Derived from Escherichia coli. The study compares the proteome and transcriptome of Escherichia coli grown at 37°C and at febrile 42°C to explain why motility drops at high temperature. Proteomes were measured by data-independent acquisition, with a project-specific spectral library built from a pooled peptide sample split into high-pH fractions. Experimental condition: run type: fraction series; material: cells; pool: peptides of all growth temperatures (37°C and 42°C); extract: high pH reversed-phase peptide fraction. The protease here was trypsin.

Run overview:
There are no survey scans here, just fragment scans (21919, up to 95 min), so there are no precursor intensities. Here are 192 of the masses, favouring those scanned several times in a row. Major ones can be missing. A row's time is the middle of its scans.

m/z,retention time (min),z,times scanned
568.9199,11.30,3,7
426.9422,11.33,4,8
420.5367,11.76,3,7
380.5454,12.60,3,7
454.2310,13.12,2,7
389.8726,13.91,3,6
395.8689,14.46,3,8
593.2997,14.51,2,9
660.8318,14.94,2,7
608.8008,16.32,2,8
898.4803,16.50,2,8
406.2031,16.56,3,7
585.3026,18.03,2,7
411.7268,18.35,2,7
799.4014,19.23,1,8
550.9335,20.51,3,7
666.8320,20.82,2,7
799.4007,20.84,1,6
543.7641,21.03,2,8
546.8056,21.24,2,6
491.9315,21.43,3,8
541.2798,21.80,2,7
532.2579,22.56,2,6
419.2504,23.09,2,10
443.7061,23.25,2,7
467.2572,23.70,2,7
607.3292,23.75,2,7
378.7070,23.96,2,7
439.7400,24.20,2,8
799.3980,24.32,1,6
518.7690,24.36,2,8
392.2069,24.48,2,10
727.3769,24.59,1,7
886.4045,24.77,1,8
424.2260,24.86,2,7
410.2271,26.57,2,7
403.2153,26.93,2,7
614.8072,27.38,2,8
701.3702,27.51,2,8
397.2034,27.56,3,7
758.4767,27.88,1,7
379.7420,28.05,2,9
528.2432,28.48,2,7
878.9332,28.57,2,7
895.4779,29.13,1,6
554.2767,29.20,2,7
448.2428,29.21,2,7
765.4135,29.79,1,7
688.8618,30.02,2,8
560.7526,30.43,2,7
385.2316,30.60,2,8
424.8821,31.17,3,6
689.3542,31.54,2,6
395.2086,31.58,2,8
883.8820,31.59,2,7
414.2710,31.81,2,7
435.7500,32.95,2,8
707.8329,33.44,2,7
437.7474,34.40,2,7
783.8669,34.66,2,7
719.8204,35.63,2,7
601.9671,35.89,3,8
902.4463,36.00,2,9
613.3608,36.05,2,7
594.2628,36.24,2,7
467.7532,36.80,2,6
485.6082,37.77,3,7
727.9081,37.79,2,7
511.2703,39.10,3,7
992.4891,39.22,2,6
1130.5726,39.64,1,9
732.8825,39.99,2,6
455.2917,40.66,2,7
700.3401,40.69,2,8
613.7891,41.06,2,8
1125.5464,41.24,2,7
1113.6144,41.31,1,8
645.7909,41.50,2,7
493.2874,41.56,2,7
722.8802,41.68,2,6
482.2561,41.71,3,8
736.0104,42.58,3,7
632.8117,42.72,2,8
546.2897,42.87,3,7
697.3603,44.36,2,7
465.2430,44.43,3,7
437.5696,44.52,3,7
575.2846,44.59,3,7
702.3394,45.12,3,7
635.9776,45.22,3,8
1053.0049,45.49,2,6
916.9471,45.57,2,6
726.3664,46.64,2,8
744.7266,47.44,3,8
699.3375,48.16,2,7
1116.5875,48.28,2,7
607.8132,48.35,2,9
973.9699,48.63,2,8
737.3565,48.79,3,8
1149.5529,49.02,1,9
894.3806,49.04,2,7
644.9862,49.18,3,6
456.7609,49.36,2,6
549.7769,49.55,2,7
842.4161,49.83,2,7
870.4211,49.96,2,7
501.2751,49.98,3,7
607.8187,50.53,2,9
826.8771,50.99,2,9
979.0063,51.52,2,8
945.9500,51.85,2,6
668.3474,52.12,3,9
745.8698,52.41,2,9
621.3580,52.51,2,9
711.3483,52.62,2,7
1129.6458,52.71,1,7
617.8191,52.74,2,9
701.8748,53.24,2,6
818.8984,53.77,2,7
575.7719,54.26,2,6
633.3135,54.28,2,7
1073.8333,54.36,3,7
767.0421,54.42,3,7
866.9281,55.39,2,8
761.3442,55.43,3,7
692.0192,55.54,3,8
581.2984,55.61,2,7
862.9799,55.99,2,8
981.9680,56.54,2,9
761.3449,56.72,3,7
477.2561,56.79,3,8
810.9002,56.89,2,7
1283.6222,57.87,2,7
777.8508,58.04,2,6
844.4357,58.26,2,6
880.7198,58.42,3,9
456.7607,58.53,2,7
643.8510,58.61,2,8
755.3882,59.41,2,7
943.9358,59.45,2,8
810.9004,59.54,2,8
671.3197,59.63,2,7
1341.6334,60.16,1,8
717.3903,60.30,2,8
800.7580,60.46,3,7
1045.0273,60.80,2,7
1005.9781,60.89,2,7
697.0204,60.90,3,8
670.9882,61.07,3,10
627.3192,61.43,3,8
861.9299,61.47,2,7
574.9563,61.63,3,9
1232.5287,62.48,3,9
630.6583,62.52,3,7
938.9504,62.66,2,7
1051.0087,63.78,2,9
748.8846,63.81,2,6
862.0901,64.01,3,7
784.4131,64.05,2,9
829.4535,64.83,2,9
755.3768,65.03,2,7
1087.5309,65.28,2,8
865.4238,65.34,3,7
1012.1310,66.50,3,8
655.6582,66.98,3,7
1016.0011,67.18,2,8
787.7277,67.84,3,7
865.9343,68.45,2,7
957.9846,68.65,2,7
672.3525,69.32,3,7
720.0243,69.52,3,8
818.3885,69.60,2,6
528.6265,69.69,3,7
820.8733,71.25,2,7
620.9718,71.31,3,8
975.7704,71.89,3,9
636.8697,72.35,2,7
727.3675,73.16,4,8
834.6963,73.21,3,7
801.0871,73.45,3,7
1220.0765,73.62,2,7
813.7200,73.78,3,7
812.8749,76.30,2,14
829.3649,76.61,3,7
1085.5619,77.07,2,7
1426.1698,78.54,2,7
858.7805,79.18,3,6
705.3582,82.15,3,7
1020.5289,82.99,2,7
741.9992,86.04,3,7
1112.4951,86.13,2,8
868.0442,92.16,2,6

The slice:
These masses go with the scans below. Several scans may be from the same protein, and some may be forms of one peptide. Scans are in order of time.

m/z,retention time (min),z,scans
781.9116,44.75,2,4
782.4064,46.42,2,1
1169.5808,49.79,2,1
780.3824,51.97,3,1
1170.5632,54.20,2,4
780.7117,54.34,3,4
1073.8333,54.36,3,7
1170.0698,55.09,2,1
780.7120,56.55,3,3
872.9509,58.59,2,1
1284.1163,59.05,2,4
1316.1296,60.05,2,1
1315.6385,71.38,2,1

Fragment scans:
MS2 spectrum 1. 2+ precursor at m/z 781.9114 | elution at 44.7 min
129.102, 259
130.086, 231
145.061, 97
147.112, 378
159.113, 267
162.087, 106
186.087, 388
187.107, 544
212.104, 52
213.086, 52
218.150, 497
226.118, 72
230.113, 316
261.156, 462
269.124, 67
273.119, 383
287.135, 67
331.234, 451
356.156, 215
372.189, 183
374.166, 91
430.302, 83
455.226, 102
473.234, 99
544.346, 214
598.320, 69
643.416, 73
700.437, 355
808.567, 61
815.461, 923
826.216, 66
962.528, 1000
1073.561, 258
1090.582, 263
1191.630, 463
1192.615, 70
Peptide matches:
- VSGQTQFN(+0.98)GVNVLAK - 99%
Protein: Flagellin (fliC, P04949)
Ions assigned: 147.112 [y1], 218.150 [y2], 331.234 [y3], 430.302 [y4], 544.346 [y5], 643.416 [y6], 700.437 [y7], 815.461 [y8], 962.528 [y9], 1090.582 [y10], 1191.630 [y11], 187.107 [b2], 372.189 [b4], 473.234 [b5], 129.102 [y1-H2O], 130.086 [y1-NH3], 1073.561 [y10-NH3], 226.118 [b3-H2O], 455.226 [b5-H2O], 159.113 [a2], 145.061 [int SG], 186.087 [int GQ], 212.104 [int QT-H2O], 230.113 [int QT], 269.124 [int GQT-H2O], 273.119 [int SGQ], 287.135 [int GQT], 374.166 [int SGQT]

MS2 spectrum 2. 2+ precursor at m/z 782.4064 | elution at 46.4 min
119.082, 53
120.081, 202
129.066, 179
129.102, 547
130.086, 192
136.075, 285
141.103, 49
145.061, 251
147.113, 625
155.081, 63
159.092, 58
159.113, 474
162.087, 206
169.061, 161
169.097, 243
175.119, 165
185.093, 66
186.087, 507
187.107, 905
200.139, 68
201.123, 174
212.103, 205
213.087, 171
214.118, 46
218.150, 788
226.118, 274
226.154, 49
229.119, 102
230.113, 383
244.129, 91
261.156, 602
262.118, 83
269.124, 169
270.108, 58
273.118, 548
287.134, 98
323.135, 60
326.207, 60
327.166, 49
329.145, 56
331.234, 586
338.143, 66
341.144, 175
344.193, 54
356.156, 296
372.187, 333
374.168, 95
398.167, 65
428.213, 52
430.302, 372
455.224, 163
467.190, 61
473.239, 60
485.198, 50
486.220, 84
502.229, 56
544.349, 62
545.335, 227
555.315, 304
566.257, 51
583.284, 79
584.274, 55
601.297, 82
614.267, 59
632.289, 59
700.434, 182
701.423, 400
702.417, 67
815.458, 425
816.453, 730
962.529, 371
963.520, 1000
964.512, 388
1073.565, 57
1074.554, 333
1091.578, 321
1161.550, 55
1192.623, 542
Compared with scan 1, the neutral mass is about 0.99 Da heavier. The peaks in common include that scan's b2, b4, b5, y1, y2, y3 and y4. Moved by the same mass: that scan's y5 to 545.335, y7 to 701.423, y8 to 816.453, y9 to 963.520, y10 to 1091.578.
Peptide matches:
- VSGQTQFN(+0.98)GVN(+0.98)VLAK - 98%
Protein: Flagellin (fliC, P04949)
Ions assigned: 147.113 [y1], 218.150 [y2], 331.234 [y3], 430.302 [y4], 545.335 [y5], 701.423 [y7], 816.453 [y8], 963.520 [y9], 1091.578 [y10], 1192.623 [y11], 187.107 [b2], 244.129 [b3], 372.187 [b4], 473.239 [b5], 601.297 [b6], 129.102 [y1-H2O], 130.086 [y1-NH3], 200.139 [y2-H2O], 201.123 [y2-NH3], 1074.554 [y10-NH3], 169.097 [b2-H2O], 226.118 [b3-H2O], 455.224 [b5-H2O], 583.284 [b6-H2O], 584.274 [b6-NH3], 159.113 [a2], 344.193 [a4], 145.061 [int SG], 186.087 [int GQ], 212.103 [int QT-H2O], 230.113 [int QT], 269.124 [int GQT-H2O], 273.118 [int SGQ], 287.134 [int GQT], 374.168 [int SGQT], 120.081 [Imm-F]

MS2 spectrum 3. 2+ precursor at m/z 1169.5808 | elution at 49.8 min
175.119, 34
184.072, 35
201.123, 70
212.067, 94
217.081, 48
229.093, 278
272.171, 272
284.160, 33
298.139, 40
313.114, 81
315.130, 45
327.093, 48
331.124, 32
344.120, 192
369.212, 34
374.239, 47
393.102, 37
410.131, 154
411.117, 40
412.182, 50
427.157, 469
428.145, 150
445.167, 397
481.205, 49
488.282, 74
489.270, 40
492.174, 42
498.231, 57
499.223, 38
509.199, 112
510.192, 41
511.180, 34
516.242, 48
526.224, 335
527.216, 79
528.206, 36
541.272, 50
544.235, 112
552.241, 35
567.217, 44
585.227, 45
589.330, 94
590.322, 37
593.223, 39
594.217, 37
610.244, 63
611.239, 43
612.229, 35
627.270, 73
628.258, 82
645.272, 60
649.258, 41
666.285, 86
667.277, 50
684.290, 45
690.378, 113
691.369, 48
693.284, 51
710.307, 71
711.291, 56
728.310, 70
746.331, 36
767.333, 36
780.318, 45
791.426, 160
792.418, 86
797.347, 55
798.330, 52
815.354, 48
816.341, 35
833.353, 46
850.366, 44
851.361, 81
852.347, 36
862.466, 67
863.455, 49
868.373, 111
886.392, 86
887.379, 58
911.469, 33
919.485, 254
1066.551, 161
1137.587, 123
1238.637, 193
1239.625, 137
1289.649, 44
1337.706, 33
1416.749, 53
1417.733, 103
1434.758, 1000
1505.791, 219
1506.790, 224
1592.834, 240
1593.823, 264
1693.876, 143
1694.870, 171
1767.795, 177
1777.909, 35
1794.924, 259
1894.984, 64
Peptide matches:
- NNDTVTTSAPVTAFGATTTNNIK - 99%
Protein: Flagellin (fliC, P04949)
Ions assigned: 374.239 [y3], 488.282 [y4], 589.330 [y5], 690.378 [y6], 791.426 [y7], 862.466 [y8], 919.485 [y9], 1066.551 [y10], 1137.587 [y11], 1238.637 [y12], 1337.706 [y13], 1434.758 [y14], 1505.791 [y15], 1592.834 [y16], 1693.876 [y17], 1794.924 [y18], 229.093 [b2], 344.120 [b3], 445.167 [b4], 544.235 [b5], 746.331 [b7], 1416.749 [y14-H2O], 1417.733 [y14-NH3], 1777.909 [y18-NH3], 212.067 [b2-NH3], 327.093 [b3-NH3], 427.157 [b4-H2O], 428.145 [b4-NH3], 526.224 [b5-H2O], 627.270 [b6-H2O], 628.258 [b6-NH3], 815.354 [b8-H2O], 816.341 [b8-NH3], 886.392 [b9-H2O], 887.379 [b9-NH3], 516.242 [a5], 201.123 [int TV], 217.081 [int DT], 313.114 [int NDT-H2O], 331.124 [int NDT], 369.212 [int APVT], 1506.790 [y15 iso1], 1694.870 [y17 iso1]

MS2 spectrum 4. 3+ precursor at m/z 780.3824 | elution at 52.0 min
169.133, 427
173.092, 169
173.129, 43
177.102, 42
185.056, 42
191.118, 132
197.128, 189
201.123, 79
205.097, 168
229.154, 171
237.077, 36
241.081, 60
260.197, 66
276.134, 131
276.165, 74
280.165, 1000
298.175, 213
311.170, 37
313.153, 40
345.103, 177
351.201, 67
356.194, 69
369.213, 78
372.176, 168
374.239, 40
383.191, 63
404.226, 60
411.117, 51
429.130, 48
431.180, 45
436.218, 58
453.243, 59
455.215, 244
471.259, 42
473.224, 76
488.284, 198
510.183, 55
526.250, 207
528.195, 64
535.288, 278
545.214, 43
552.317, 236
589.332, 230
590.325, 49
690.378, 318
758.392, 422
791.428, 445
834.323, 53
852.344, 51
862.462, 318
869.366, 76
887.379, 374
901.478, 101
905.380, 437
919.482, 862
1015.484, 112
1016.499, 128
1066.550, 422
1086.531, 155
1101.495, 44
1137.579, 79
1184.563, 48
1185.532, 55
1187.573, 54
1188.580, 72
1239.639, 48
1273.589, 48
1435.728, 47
Against scan 3, this peptide measures about 0.98 Da heavier. Recurring here: scan 3's y4, y5, y6, y7, y8, y9, y10 and y11. Moved by the same mass: that scan's b3 to 345.103, b5 to 545.214.
Peptide matches:
- NN(+0.98)DTVTTSAPVTAFGATTTNNIK - 75%
- N(+0.98)NDTVTTSAPVTAFGATTTNNIK - 25%
Protein: Flagellin (fliC, P04949)
Ions assigned for the leading candidate: 260.197 [y2], 374.239 [y3], 488.284 [y4], 589.332 [y5], 690.378 [y6], 791.428 [y7], 862.462 [y8], 919.482 [y9], 1066.550 [y10], 1137.579 [y11], 345.103 [b3], 545.214 [b5], 905.380 [b9], 1101.495 [b11], 1273.589 [b13], 471.259 [y4-NH3], 901.478 [y9-H2O], 528.195 [b5-NH3], 887.379 [b9-H2O], 1185.532 [b12-NH3], 169.133 [int PV-CO], 173.092 [int TA], 173.129 [int TV-CO], 177.102 [int FG-CO], 197.128 [int PV], 201.123 [int TV], 205.097 [int FG], 276.134 [int AFG], 280.165 [int PVT-H2O], 298.175 [int PVT], 369.213 [int APVT], 431.180 [int N(+0.98)DTV]

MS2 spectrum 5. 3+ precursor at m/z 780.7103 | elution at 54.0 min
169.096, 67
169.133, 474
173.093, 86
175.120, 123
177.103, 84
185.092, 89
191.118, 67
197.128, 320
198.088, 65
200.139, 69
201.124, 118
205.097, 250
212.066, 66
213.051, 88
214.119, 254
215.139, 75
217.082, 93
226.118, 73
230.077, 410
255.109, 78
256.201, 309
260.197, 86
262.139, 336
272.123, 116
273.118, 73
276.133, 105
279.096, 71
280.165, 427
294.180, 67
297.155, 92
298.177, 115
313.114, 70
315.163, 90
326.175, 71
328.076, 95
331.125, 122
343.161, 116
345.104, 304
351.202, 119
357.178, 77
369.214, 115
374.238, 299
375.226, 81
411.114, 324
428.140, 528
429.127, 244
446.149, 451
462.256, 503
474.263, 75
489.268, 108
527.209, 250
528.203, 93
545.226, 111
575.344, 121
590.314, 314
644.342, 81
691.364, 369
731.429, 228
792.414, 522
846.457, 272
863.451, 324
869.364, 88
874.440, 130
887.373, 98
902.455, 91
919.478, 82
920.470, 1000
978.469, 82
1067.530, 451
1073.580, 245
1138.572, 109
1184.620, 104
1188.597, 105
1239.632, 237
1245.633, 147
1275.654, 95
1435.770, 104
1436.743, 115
Peptide matches:
- NN(+0.98)DTVTTSAPVTAFGATTTN(+0.98)NIK - 35%
- N(+0.98)NDTVTTSAPVTAFGATTTN(+0.98)NIK - 35%
- N(+0.98)NDTVTTSAPVTAFGATTTNN(+0.98)IK - 15%
- NN(+0.98)DTVTTSAPVTAFGATTTNN(+0.98)IK - 15%
Protein: Flagellin (fliC, P04949)
Ions assigned for the leading candidate: 260.197 [y2], 374.238 [y3], 489.268 [y4], 590.314 [y5], 691.364 [y6], 792.414 [y7], 863.451 [y8], 920.470 [y9], 1067.530 [y10], 1138.572 [y11], 1239.632 [y12], 1435.770 [y14], 230.077 [b2], 345.104 [b3], 446.149 [b4], 545.226 [b5], 902.455 [y9-H2O], 212.066 [b2-H2O], 213.051 [b2-NH3], 328.076 [b3-NH3], 428.140 [b4-H2O], 429.127 [b4-NH3], 527.209 [b5-H2O], 528.203 [b5-NH3], 887.373 [b9-H2O], 169.096 [int AP], 169.133 [int PV-CO], 173.093 [int TA], 177.103 [int FG-CO], 197.128 [int PV], 201.124 [int TV], 205.097 [int FG], 217.082 [int DT], 276.133 [int AFG], 280.165 [int PVT-H2O], 298.177 [int PVT], 313.114 [int TN(+0.98)N-H2O], 331.125 [int TN(+0.98)N], 343.161 [int N(+0.98)NI], 357.178 [int TSAP], 369.214 [int APVT]

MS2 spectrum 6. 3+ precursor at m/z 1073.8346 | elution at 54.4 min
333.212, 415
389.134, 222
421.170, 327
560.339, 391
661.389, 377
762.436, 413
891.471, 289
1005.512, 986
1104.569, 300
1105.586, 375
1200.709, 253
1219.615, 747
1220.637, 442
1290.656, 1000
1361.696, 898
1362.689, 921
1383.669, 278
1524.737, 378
Peptide matches:
- GNDTDTYALKDTN(+0.98)GNLYAADVNETTGAVSVK via the M+1 peak - 30%
- GN(+0.98)DTDTYALKDTN(+0.98)GNLYAADVNETTGAVSVK - 25%
- GN(+0.98)DTDTYALKDTNGNLYAADVNETTGAVSVK via the M+1 peak - 20%
- GNDTDTYALKDTN(+0.98)GN(+0.98)LYAADVNETTGAVSVK - 5%
Protein: Flagellin (fliC, P04949), if the peptide is right
Ions assigned for the leading candidate: 333.212 [y3], 560.339 [y6], 661.389 [y7], 762.436 [y8], 891.471 [y9], 1005.512 [y10], 1104.569 [y11], 1219.615 [y12], 1290.656 [y13], 1361.696 [y14], 1524.737 [y15], 421.170 [int YAAD], 1362.689 [y14 iso1]

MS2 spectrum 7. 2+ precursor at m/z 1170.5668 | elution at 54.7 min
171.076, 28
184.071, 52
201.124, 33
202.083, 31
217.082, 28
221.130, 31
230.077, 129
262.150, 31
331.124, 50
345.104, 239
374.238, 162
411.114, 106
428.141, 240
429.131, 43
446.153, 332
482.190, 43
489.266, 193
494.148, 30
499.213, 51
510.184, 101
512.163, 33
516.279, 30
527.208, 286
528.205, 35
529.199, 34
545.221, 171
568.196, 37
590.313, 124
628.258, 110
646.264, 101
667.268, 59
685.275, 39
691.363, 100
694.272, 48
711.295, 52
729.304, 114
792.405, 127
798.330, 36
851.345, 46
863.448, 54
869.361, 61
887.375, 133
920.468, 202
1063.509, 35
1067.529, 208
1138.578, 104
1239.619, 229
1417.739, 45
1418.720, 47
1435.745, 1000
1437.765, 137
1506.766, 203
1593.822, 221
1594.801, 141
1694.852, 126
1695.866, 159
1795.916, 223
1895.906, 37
Peptide matches:
- N(+0.98)NDTVTTSAPVTAFGATTTN(+0.98)NIK - 80%
- NN(+0.98)DTVTTSAPVTAFGATTTN(+0.98)NIK - 15%
Protein: Flagellin (fliC, P04949)
Ions assigned for the leading candidate: 374.238 [y3], 489.266 [y4], 590.313 [y5], 691.363 [y6], 792.405 [y7], 863.448 [y8], 920.468 [y9], 1067.529 [y10], 1138.578 [y11], 1239.619 [y12], 1435.745 [y14], 1506.766 [y15], 1593.822 [y16], 1694.852 [y17], 1795.916 [y18], 230.077 [b2], 345.104 [b3], 446.153 [b4], 545.221 [b5], 646.264 [b6], 1417.739 [y14-H2O], 1418.720 [y14-NH3], 428.141 [b4-H2O], 429.131 [b4-NH3], 527.208 [b5-H2O], 628.258 [b6-H2O], 729.304 [b7-H2O], 887.375 [b9-H2O], 202.083 [a2], 201.124 [int TV], 217.082 [int DT], 331.124 [int NDT], 516.279 [int PVTAF], 1695.866 [y17 iso1]

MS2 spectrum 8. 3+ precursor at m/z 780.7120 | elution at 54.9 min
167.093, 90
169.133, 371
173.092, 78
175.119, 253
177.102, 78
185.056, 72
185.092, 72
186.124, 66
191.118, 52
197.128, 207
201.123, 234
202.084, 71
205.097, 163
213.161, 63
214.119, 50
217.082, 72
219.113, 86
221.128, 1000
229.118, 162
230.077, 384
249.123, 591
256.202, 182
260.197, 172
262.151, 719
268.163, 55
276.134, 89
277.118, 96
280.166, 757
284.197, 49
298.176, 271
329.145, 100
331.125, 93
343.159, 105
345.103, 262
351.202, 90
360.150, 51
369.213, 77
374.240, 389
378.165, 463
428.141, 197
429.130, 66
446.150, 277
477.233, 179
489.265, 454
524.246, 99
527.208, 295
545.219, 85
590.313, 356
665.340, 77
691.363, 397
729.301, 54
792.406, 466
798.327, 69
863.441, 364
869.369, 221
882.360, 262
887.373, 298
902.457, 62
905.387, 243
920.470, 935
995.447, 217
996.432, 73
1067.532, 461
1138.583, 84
Peptide matches:
- N(+0.98)NDTVTTSAPVTAFGATTTN(+0.98)NIK - 70%
- NN(+0.98)DTVTTSAPVTAFGATTTN(+0.98)NIK - 20%
- N(+0.98)NDTVTTSAPVTAFGATTTNN(+0.98)IK - 5%
Protein: Flagellin (fliC, P04949)
Ions assigned for the leading candidate: 260.197 [y2], 374.240 [y3], 489.265 [y4], 590.313 [y5], 691.363 [y6], 792.406 [y7], 863.441 [y8], 920.470 [y9], 1067.532 [y10], 1138.583 [y11], 230.077 [b2], 345.103 [b3], 446.150 [b4], 545.219 [b5], 905.387 [b9], 902.457 [y9-H2O], 428.141 [b4-H2O], 429.130 [b4-NH3], 527.208 [b5-H2O], 729.301 [b7-H2O], 887.373 [b9-H2O], 202.084 [a2], 169.133 [int PV-CO], 173.092 [int TA], 177.102 [int FG-CO], 191.118 [int AF-CO], 197.128 [int PV], 201.123 [int TV], 205.097 [int FG], 217.082 [int DT], 219.113 [int AF], 268.163 [int APV], 276.134 [int AFG], 280.166 [int PVT-H2O], 298.176 [int PVT], 331.125 [int NDT], 343.159 [int N(+0.98)NI], 369.213 [int APVT]

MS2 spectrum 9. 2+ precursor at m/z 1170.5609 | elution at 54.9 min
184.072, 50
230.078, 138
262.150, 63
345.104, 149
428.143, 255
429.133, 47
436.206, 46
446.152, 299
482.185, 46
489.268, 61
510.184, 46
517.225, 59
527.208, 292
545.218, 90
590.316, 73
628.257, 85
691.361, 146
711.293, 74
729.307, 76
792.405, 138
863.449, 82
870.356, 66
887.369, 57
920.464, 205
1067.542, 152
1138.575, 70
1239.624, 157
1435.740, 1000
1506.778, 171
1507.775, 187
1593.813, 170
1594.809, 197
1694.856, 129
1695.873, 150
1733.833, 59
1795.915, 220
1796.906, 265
Peptide matches:
- N(+0.98)NDTVTTSAPVTAFGATTTN(+0.98)NIK - 50%
- N(+0.98)NDTVTTSAPVTAFGATTTNN(+0.98)IK - 30%
- NN(+0.98)DTVTTSAPVTAFGATTTN(+0.98)NIK - 10%
- NN(+0.98)DTVTTSAPVTAFGATTTNN(+0.98)IK - 5%
Protein: Flagellin (fliC, P04949)
Ions assigned for the leading candidate: 489.268 [y4], 590.316 [y5], 691.361 [y6], 792.405 [y7], 863.449 [y8], 920.464 [y9], 1067.542 [y10], 1138.575 [y11], 1239.624 [y12], 1435.740 [y14], 1506.778 [y15], 1593.813 [y16], 1694.856 [y17], 1795.915 [y18], 230.078 [b2], 345.104 [b3], 446.152 [b4], 545.218 [b5], 428.143 [b4-H2O], 527.208 [b5-H2O], 628.257 [b6-H2O], 729.307 [b7-H2O], 887.369 [b9-H2O], 517.225 [a5], 1507.775 [y15 iso1], 1594.809 [y16 iso1], 1695.873 [y17 iso1], 1796.906 [y18 iso1]

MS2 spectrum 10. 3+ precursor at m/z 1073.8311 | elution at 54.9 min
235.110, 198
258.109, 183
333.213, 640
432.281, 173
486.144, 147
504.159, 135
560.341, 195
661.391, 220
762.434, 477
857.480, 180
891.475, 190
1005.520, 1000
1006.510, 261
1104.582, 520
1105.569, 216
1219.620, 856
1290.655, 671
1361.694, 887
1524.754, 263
Peptide matches:
- GN(+0.98)DTDTYALKDTN(+0.98)GNLYAADVNETTGAVSVK - 70%
- GN(+0.98)DTDTYALKDTNGN(+0.98)LYAADVNETTGAVSVK - 10%
Protein: Flagellin (fliC, P04949), if the peptide is right
Ions assigned for the leading candidate: 333.213 [y3], 432.281 [y4], 560.341 [y6], 661.391 [y7], 762.434 [y8], 891.475 [y9], 1005.520 [y10], 1104.582 [y11], 1219.620 [y12], 1290.655 [y13], 1361.694 [y14], 1524.754 [y15], 504.159 [b5], 486.144 [b5-H2O], 235.110 [int YA], 258.109 [int AAD]

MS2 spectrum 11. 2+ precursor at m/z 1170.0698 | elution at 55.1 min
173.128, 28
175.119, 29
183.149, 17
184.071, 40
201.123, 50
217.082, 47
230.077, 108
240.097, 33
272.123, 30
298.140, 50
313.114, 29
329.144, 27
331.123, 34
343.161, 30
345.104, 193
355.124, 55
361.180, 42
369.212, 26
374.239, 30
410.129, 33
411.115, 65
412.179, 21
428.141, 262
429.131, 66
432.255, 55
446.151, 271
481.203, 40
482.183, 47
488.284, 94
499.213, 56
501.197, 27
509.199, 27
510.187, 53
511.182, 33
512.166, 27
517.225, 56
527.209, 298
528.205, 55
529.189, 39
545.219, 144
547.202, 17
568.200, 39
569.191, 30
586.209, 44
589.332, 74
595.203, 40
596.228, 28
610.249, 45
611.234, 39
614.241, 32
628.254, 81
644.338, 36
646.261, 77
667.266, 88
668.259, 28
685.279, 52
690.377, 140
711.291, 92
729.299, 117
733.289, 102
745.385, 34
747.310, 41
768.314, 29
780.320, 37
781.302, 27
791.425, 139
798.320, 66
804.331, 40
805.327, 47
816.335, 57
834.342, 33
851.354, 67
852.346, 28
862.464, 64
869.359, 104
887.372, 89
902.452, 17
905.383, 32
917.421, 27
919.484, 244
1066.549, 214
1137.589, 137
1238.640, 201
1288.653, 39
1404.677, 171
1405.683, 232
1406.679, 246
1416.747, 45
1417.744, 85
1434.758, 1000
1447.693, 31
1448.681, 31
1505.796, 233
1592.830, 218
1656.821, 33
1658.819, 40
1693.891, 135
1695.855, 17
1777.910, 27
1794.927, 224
Against scan 3, this peptide measures about 0.98 Da heavier. Recurring here: scan 3's y9, y10, y11, y12, y14, y15, y16 and y18. Moved by the same mass: scan 3's b2 to 230.077, b3 to 345.104, b4 to 446.151, b5 to 545.219, b7 to 747.310.
Peptide matches:
- N(+0.98)NDTVTTSAPVTAFGATTTNNIK - 80%
- NN(+0.98)DTVTTSAPVTAFGATTTNNIK - 20%
Protein: Flagellin (fliC, P04949)
Ions assigned for the leading candidate: 374.239 [y3], 488.284 [y4], 589.332 [y5], 690.377 [y6], 791.425 [y7], 862.464 [y8], 919.484 [y9], 1066.549 [y10], 1137.589 [y11], 1238.640 [y12], 1434.758 [y14], 1505.796 [y15], 1592.830 [y16], 1794.927 [y18], 230.077 [b2], 345.104 [b3], 446.151 [b4], 545.219 [b5], 646.261 [b6], 747.310 [b7], 834.342 [b8], 905.383 [b9], 902.452 [y9-NH3], 1416.747 [y14-H2O], 1417.744 [y14-NH3], 1777.910 [y18-NH3], 428.141 [b4-H2O], 527.209 [b5-H2O], 628.254 [b6-H2O], 729.299 [b7-H2O], 816.335 [b8-H2O], 887.372 [b9-H2O], 517.225 [a5], 173.128 [int TV-CO], 201.123 [int TV], 217.082 [int DT], 313.114 [int NDT-H2O], 331.123 [int NDT], 369.212 [int APVT]

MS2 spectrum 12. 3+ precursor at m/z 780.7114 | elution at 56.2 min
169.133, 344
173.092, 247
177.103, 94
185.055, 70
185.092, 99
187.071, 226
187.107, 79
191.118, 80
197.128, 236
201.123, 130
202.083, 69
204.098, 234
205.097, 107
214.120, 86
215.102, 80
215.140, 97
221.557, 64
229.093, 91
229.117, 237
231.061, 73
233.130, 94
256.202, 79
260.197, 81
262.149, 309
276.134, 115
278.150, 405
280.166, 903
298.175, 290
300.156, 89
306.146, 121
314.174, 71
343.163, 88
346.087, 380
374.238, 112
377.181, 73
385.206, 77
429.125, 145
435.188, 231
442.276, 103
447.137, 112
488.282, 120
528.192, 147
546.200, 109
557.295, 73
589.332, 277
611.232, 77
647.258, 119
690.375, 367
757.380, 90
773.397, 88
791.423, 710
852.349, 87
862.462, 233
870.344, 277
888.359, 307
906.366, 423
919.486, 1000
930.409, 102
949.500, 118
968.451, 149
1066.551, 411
Against scan 3, this peptide measures about 1.97 Da heavier. The peaks in common include scan 3's y3, y4, y5, y6, y7, y8, y9 and y10. Shifted by that mass: that scan's b2 to 231.061, b3 to 346.087, b4 to 447.137, b5 to 546.200.
Peptide matches:
- N(+0.98)N(+0.98)DTVTTSAPVTAFGATTTNNIK - 99%
Protein: Flagellin (fliC, P04949)
Ions assigned: 260.197 [y2], 374.238 [y3], 488.282 [y4], 589.332 [y5], 690.375 [y6], 791.423 [y7], 862.462 [y8], 919.486 [y9], 1066.551 [y10], 231.061 [b2], 346.087 [b3], 447.137 [b4], 546.200 [b5], 647.258 [b6], 906.366 [b9], 429.125 [b4-H2O], 528.192 [b5-H2O], 888.359 [b9-H2O], 169.133 [int PV-CO], 173.092 [int TA], 177.103 [int FG-CO], 197.128 [int PV], 201.123 [int TV], 205.097 [int FG], 229.093 [int NN], 276.134 [int AFG], 280.166 [int PVT-H2O], 298.175 [int PVT], 377.181 [int TAFG]

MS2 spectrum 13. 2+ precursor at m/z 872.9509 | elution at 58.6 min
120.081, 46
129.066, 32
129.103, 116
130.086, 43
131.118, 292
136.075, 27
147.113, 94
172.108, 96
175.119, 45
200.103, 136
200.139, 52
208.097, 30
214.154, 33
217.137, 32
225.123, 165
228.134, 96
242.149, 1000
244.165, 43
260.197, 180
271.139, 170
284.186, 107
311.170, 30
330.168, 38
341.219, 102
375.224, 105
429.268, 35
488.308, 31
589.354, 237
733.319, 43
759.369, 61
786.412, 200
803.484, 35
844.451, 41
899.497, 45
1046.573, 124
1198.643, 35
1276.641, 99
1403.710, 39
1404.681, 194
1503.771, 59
Peptide matches:
- IQVGAN(+0.98)DN(+0.98)QTITIDLK - 80%
- IQVGAN(+0.98)DNQ(+0.98)TITIDLK - 15%
Protein: Flagellin (fliC, P04949)
Ions assigned for the leading candidate: 147.113 [y1], 260.197 [y2], 375.224 [y3], 488.308 [y4], 589.354 [y5], 803.484 [y7], 1046.573 [y9], 1404.681 [y13], 242.149 [b2], 341.219 [b3], 129.103 [y1-H2O], 130.086 [y1-NH3], 225.123 [b2-NH3], 214.154 [a2], 129.066 [int GA], 200.139 [int QV-CO], 228.134 [int QV], 330.168 [int TID], 429.268 [int TITI]

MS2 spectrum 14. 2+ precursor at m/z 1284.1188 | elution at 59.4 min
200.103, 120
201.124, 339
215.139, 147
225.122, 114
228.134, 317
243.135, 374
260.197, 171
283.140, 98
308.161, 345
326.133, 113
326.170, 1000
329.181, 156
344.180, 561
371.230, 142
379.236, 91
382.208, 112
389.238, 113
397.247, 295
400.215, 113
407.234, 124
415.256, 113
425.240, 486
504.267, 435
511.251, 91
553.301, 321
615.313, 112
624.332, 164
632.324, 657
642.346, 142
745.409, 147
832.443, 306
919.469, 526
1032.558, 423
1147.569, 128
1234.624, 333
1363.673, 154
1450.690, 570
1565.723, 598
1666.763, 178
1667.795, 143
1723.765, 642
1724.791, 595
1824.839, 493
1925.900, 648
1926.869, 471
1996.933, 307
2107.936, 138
Peptide matches:
- ELTVQATTGTN(+0.98)SESDLSSIQDEIK - 99%
Protein: Flagellin (fliC, P04949)
Ions assigned: 260.197 [y2], 389.238 [y3], 504.267 [y4], 632.324 [y5], 745.409 [y6], 832.443 [y7], 919.469 [y8], 1032.558 [y9], 1147.569 [y10], 1234.624 [y11], 1363.673 [y12], 1450.690 [y13], 1565.723 [y14], 1666.763 [y15], 1723.765 [y16], 1824.839 [y17], 1925.900 [y18], 1996.933 [y19], 243.135 [b2], 344.180 [b3], 642.346 [b6], 371.230 [y3-H2O], 2107.936 [y20-NH3], 225.122 [b2-H2O], 326.170 [b3-H2O], 425.240 [b4-H2O], 553.301 [b5-H2O], 624.332 [b6-H2O], 215.139 [a2], 200.103 [int QA], 201.124 [int TV], 228.134 [int VQ], 329.181 [int TVQ]

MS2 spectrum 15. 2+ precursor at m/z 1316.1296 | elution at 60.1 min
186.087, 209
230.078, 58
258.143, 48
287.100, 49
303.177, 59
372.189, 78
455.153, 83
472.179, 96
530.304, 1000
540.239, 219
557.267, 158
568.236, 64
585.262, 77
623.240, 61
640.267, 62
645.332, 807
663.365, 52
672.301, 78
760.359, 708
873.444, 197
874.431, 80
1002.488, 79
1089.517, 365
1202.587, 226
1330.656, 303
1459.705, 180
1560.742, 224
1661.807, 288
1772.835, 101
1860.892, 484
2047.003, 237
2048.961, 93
Peptide matches:
- NANDGISVAQTTEGALSEIN(+0.98)N(+0.98)NLQR - 95%
Protein: Flagellin (fliC, P04949)
Ions assigned: 303.177 [y2], 530.304 [y4], 645.332 [y5], 760.359 [y6], 873.444 [y7], 1002.488 [y8], 1089.517 [y9], 1202.587 [y10], 1330.656 [y12], 1459.705 [y13], 1560.742 [y14], 1661.807 [y15], 1860.892 [y17], 2047.003 [y19], 186.087 [b2], 472.179 [b5], 585.262 [b6], 672.301 [b7], 1772.835 [y16-NH3], 455.153 [b5-NH3], 568.236 [b6-NH3], 557.267 [a6], 230.078 [int ND], 258.143 [int GIS], 287.100 [int NDG]

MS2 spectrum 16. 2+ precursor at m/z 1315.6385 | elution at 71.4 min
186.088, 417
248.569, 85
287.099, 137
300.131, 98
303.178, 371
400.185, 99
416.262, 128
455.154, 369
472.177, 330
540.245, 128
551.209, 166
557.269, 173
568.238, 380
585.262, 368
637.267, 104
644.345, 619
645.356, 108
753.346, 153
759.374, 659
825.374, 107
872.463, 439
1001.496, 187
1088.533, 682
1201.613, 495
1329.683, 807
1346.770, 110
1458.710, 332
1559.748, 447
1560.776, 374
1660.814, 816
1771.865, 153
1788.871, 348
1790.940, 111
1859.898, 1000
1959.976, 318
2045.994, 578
Against scan 15, the neutral mass is about 0.98 Da lighter. Shared peaks include that scan's b2, b5, b6 and y2. Shifted by that mass: that scan's y5 to 644.345, y6 to 759.374, y7 to 872.463, y8 to 1001.496, y9 to 1088.533.
Peptide matches:
- NANDGISVAQTTEGALSEIN(+0.98)NNLQR - 90%
Protein: Flagellin (fliC, P04949)
Ions assigned: 303.178 [y2], 416.262 [y3], 644.345 [y5], 759.374 [y6], 872.463 [y7], 1001.496 [y8], 1088.533 [y9], 1201.613 [y10], 1329.683 [y12], 1458.710 [y13], 1559.748 [y14], 1660.814 [y15], 1788.871 [y16], 1859.898 [y17], 2045.994 [y19], 186.088 [b2], 300.131 [b3], 472.177 [b5], 585.262 [b6], 1771.865 [y16-NH3], 455.154 [b5-NH3], 568.238 [b6-NH3], 753.346 [b8-H2O], 825.374 [b9-NH3], 557.269 [a6], 287.099 [int NDG], 400.185 [int NDGI]

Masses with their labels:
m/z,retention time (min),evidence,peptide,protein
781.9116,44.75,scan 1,VSGQTQFN(+0.98)GVNVLAK,fliC
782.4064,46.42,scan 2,VSGQTQFN(+0.98)GVN(+0.98)VLAK,fliC
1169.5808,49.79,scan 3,NNDTVTTSAPVTAFGATTTNNIK,fliC
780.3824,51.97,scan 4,NN(+0.98)DTVTTSAPVTAFGATTTNNIK (site uncertain),fliC
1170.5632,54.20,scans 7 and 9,N(+0.98)NDTVTTSAPVTAFGATTTN(+0.98)NIK (site uncertain),fliC
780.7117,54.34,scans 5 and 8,N(+0.98)NDTVTTSAPVTAFGATTTN(+0.98)NIK (site uncertain),fliC
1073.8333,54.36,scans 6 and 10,GN(+0.98)DTDTYALKDTN(+0.98)GNLYAADVNETTGAVSVK (uncertain),"fliC, if the peptide is right"
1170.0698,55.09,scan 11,N(+0.98)NDTVTTSAPVTAFGATTTNNIK (site uncertain),fliC
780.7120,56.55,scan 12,N(+0.98)N(+0.98)DTVTTSAPVTAFGATTTNNIK,fliC
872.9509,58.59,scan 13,IQVGAN(+0.98)DN(+0.98)QTITIDLK (site uncertain),fliC
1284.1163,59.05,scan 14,ELTVQATTGTN(+0.98)SESDLSSIQDEIK,fliC
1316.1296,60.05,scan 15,NANDGISVAQTTEGALSEIN(+0.98)N(+0.98)NLQR,fliC
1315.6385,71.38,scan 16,NANDGISVAQTTEGALSEIN(+0.98)NNLQR,fliC

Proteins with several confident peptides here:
- Scans 1, 2, 3, 4, 5, 7, 8, 9, 11, 12, 13, 14, 15 and 16: 5 peptides of Flagellin (fliC, P04949). These scans cover residues 67-91, 94-117, 126-140, 146-161 and 177-199 of its 498 residues. Scans 6 and 10 may belong here too.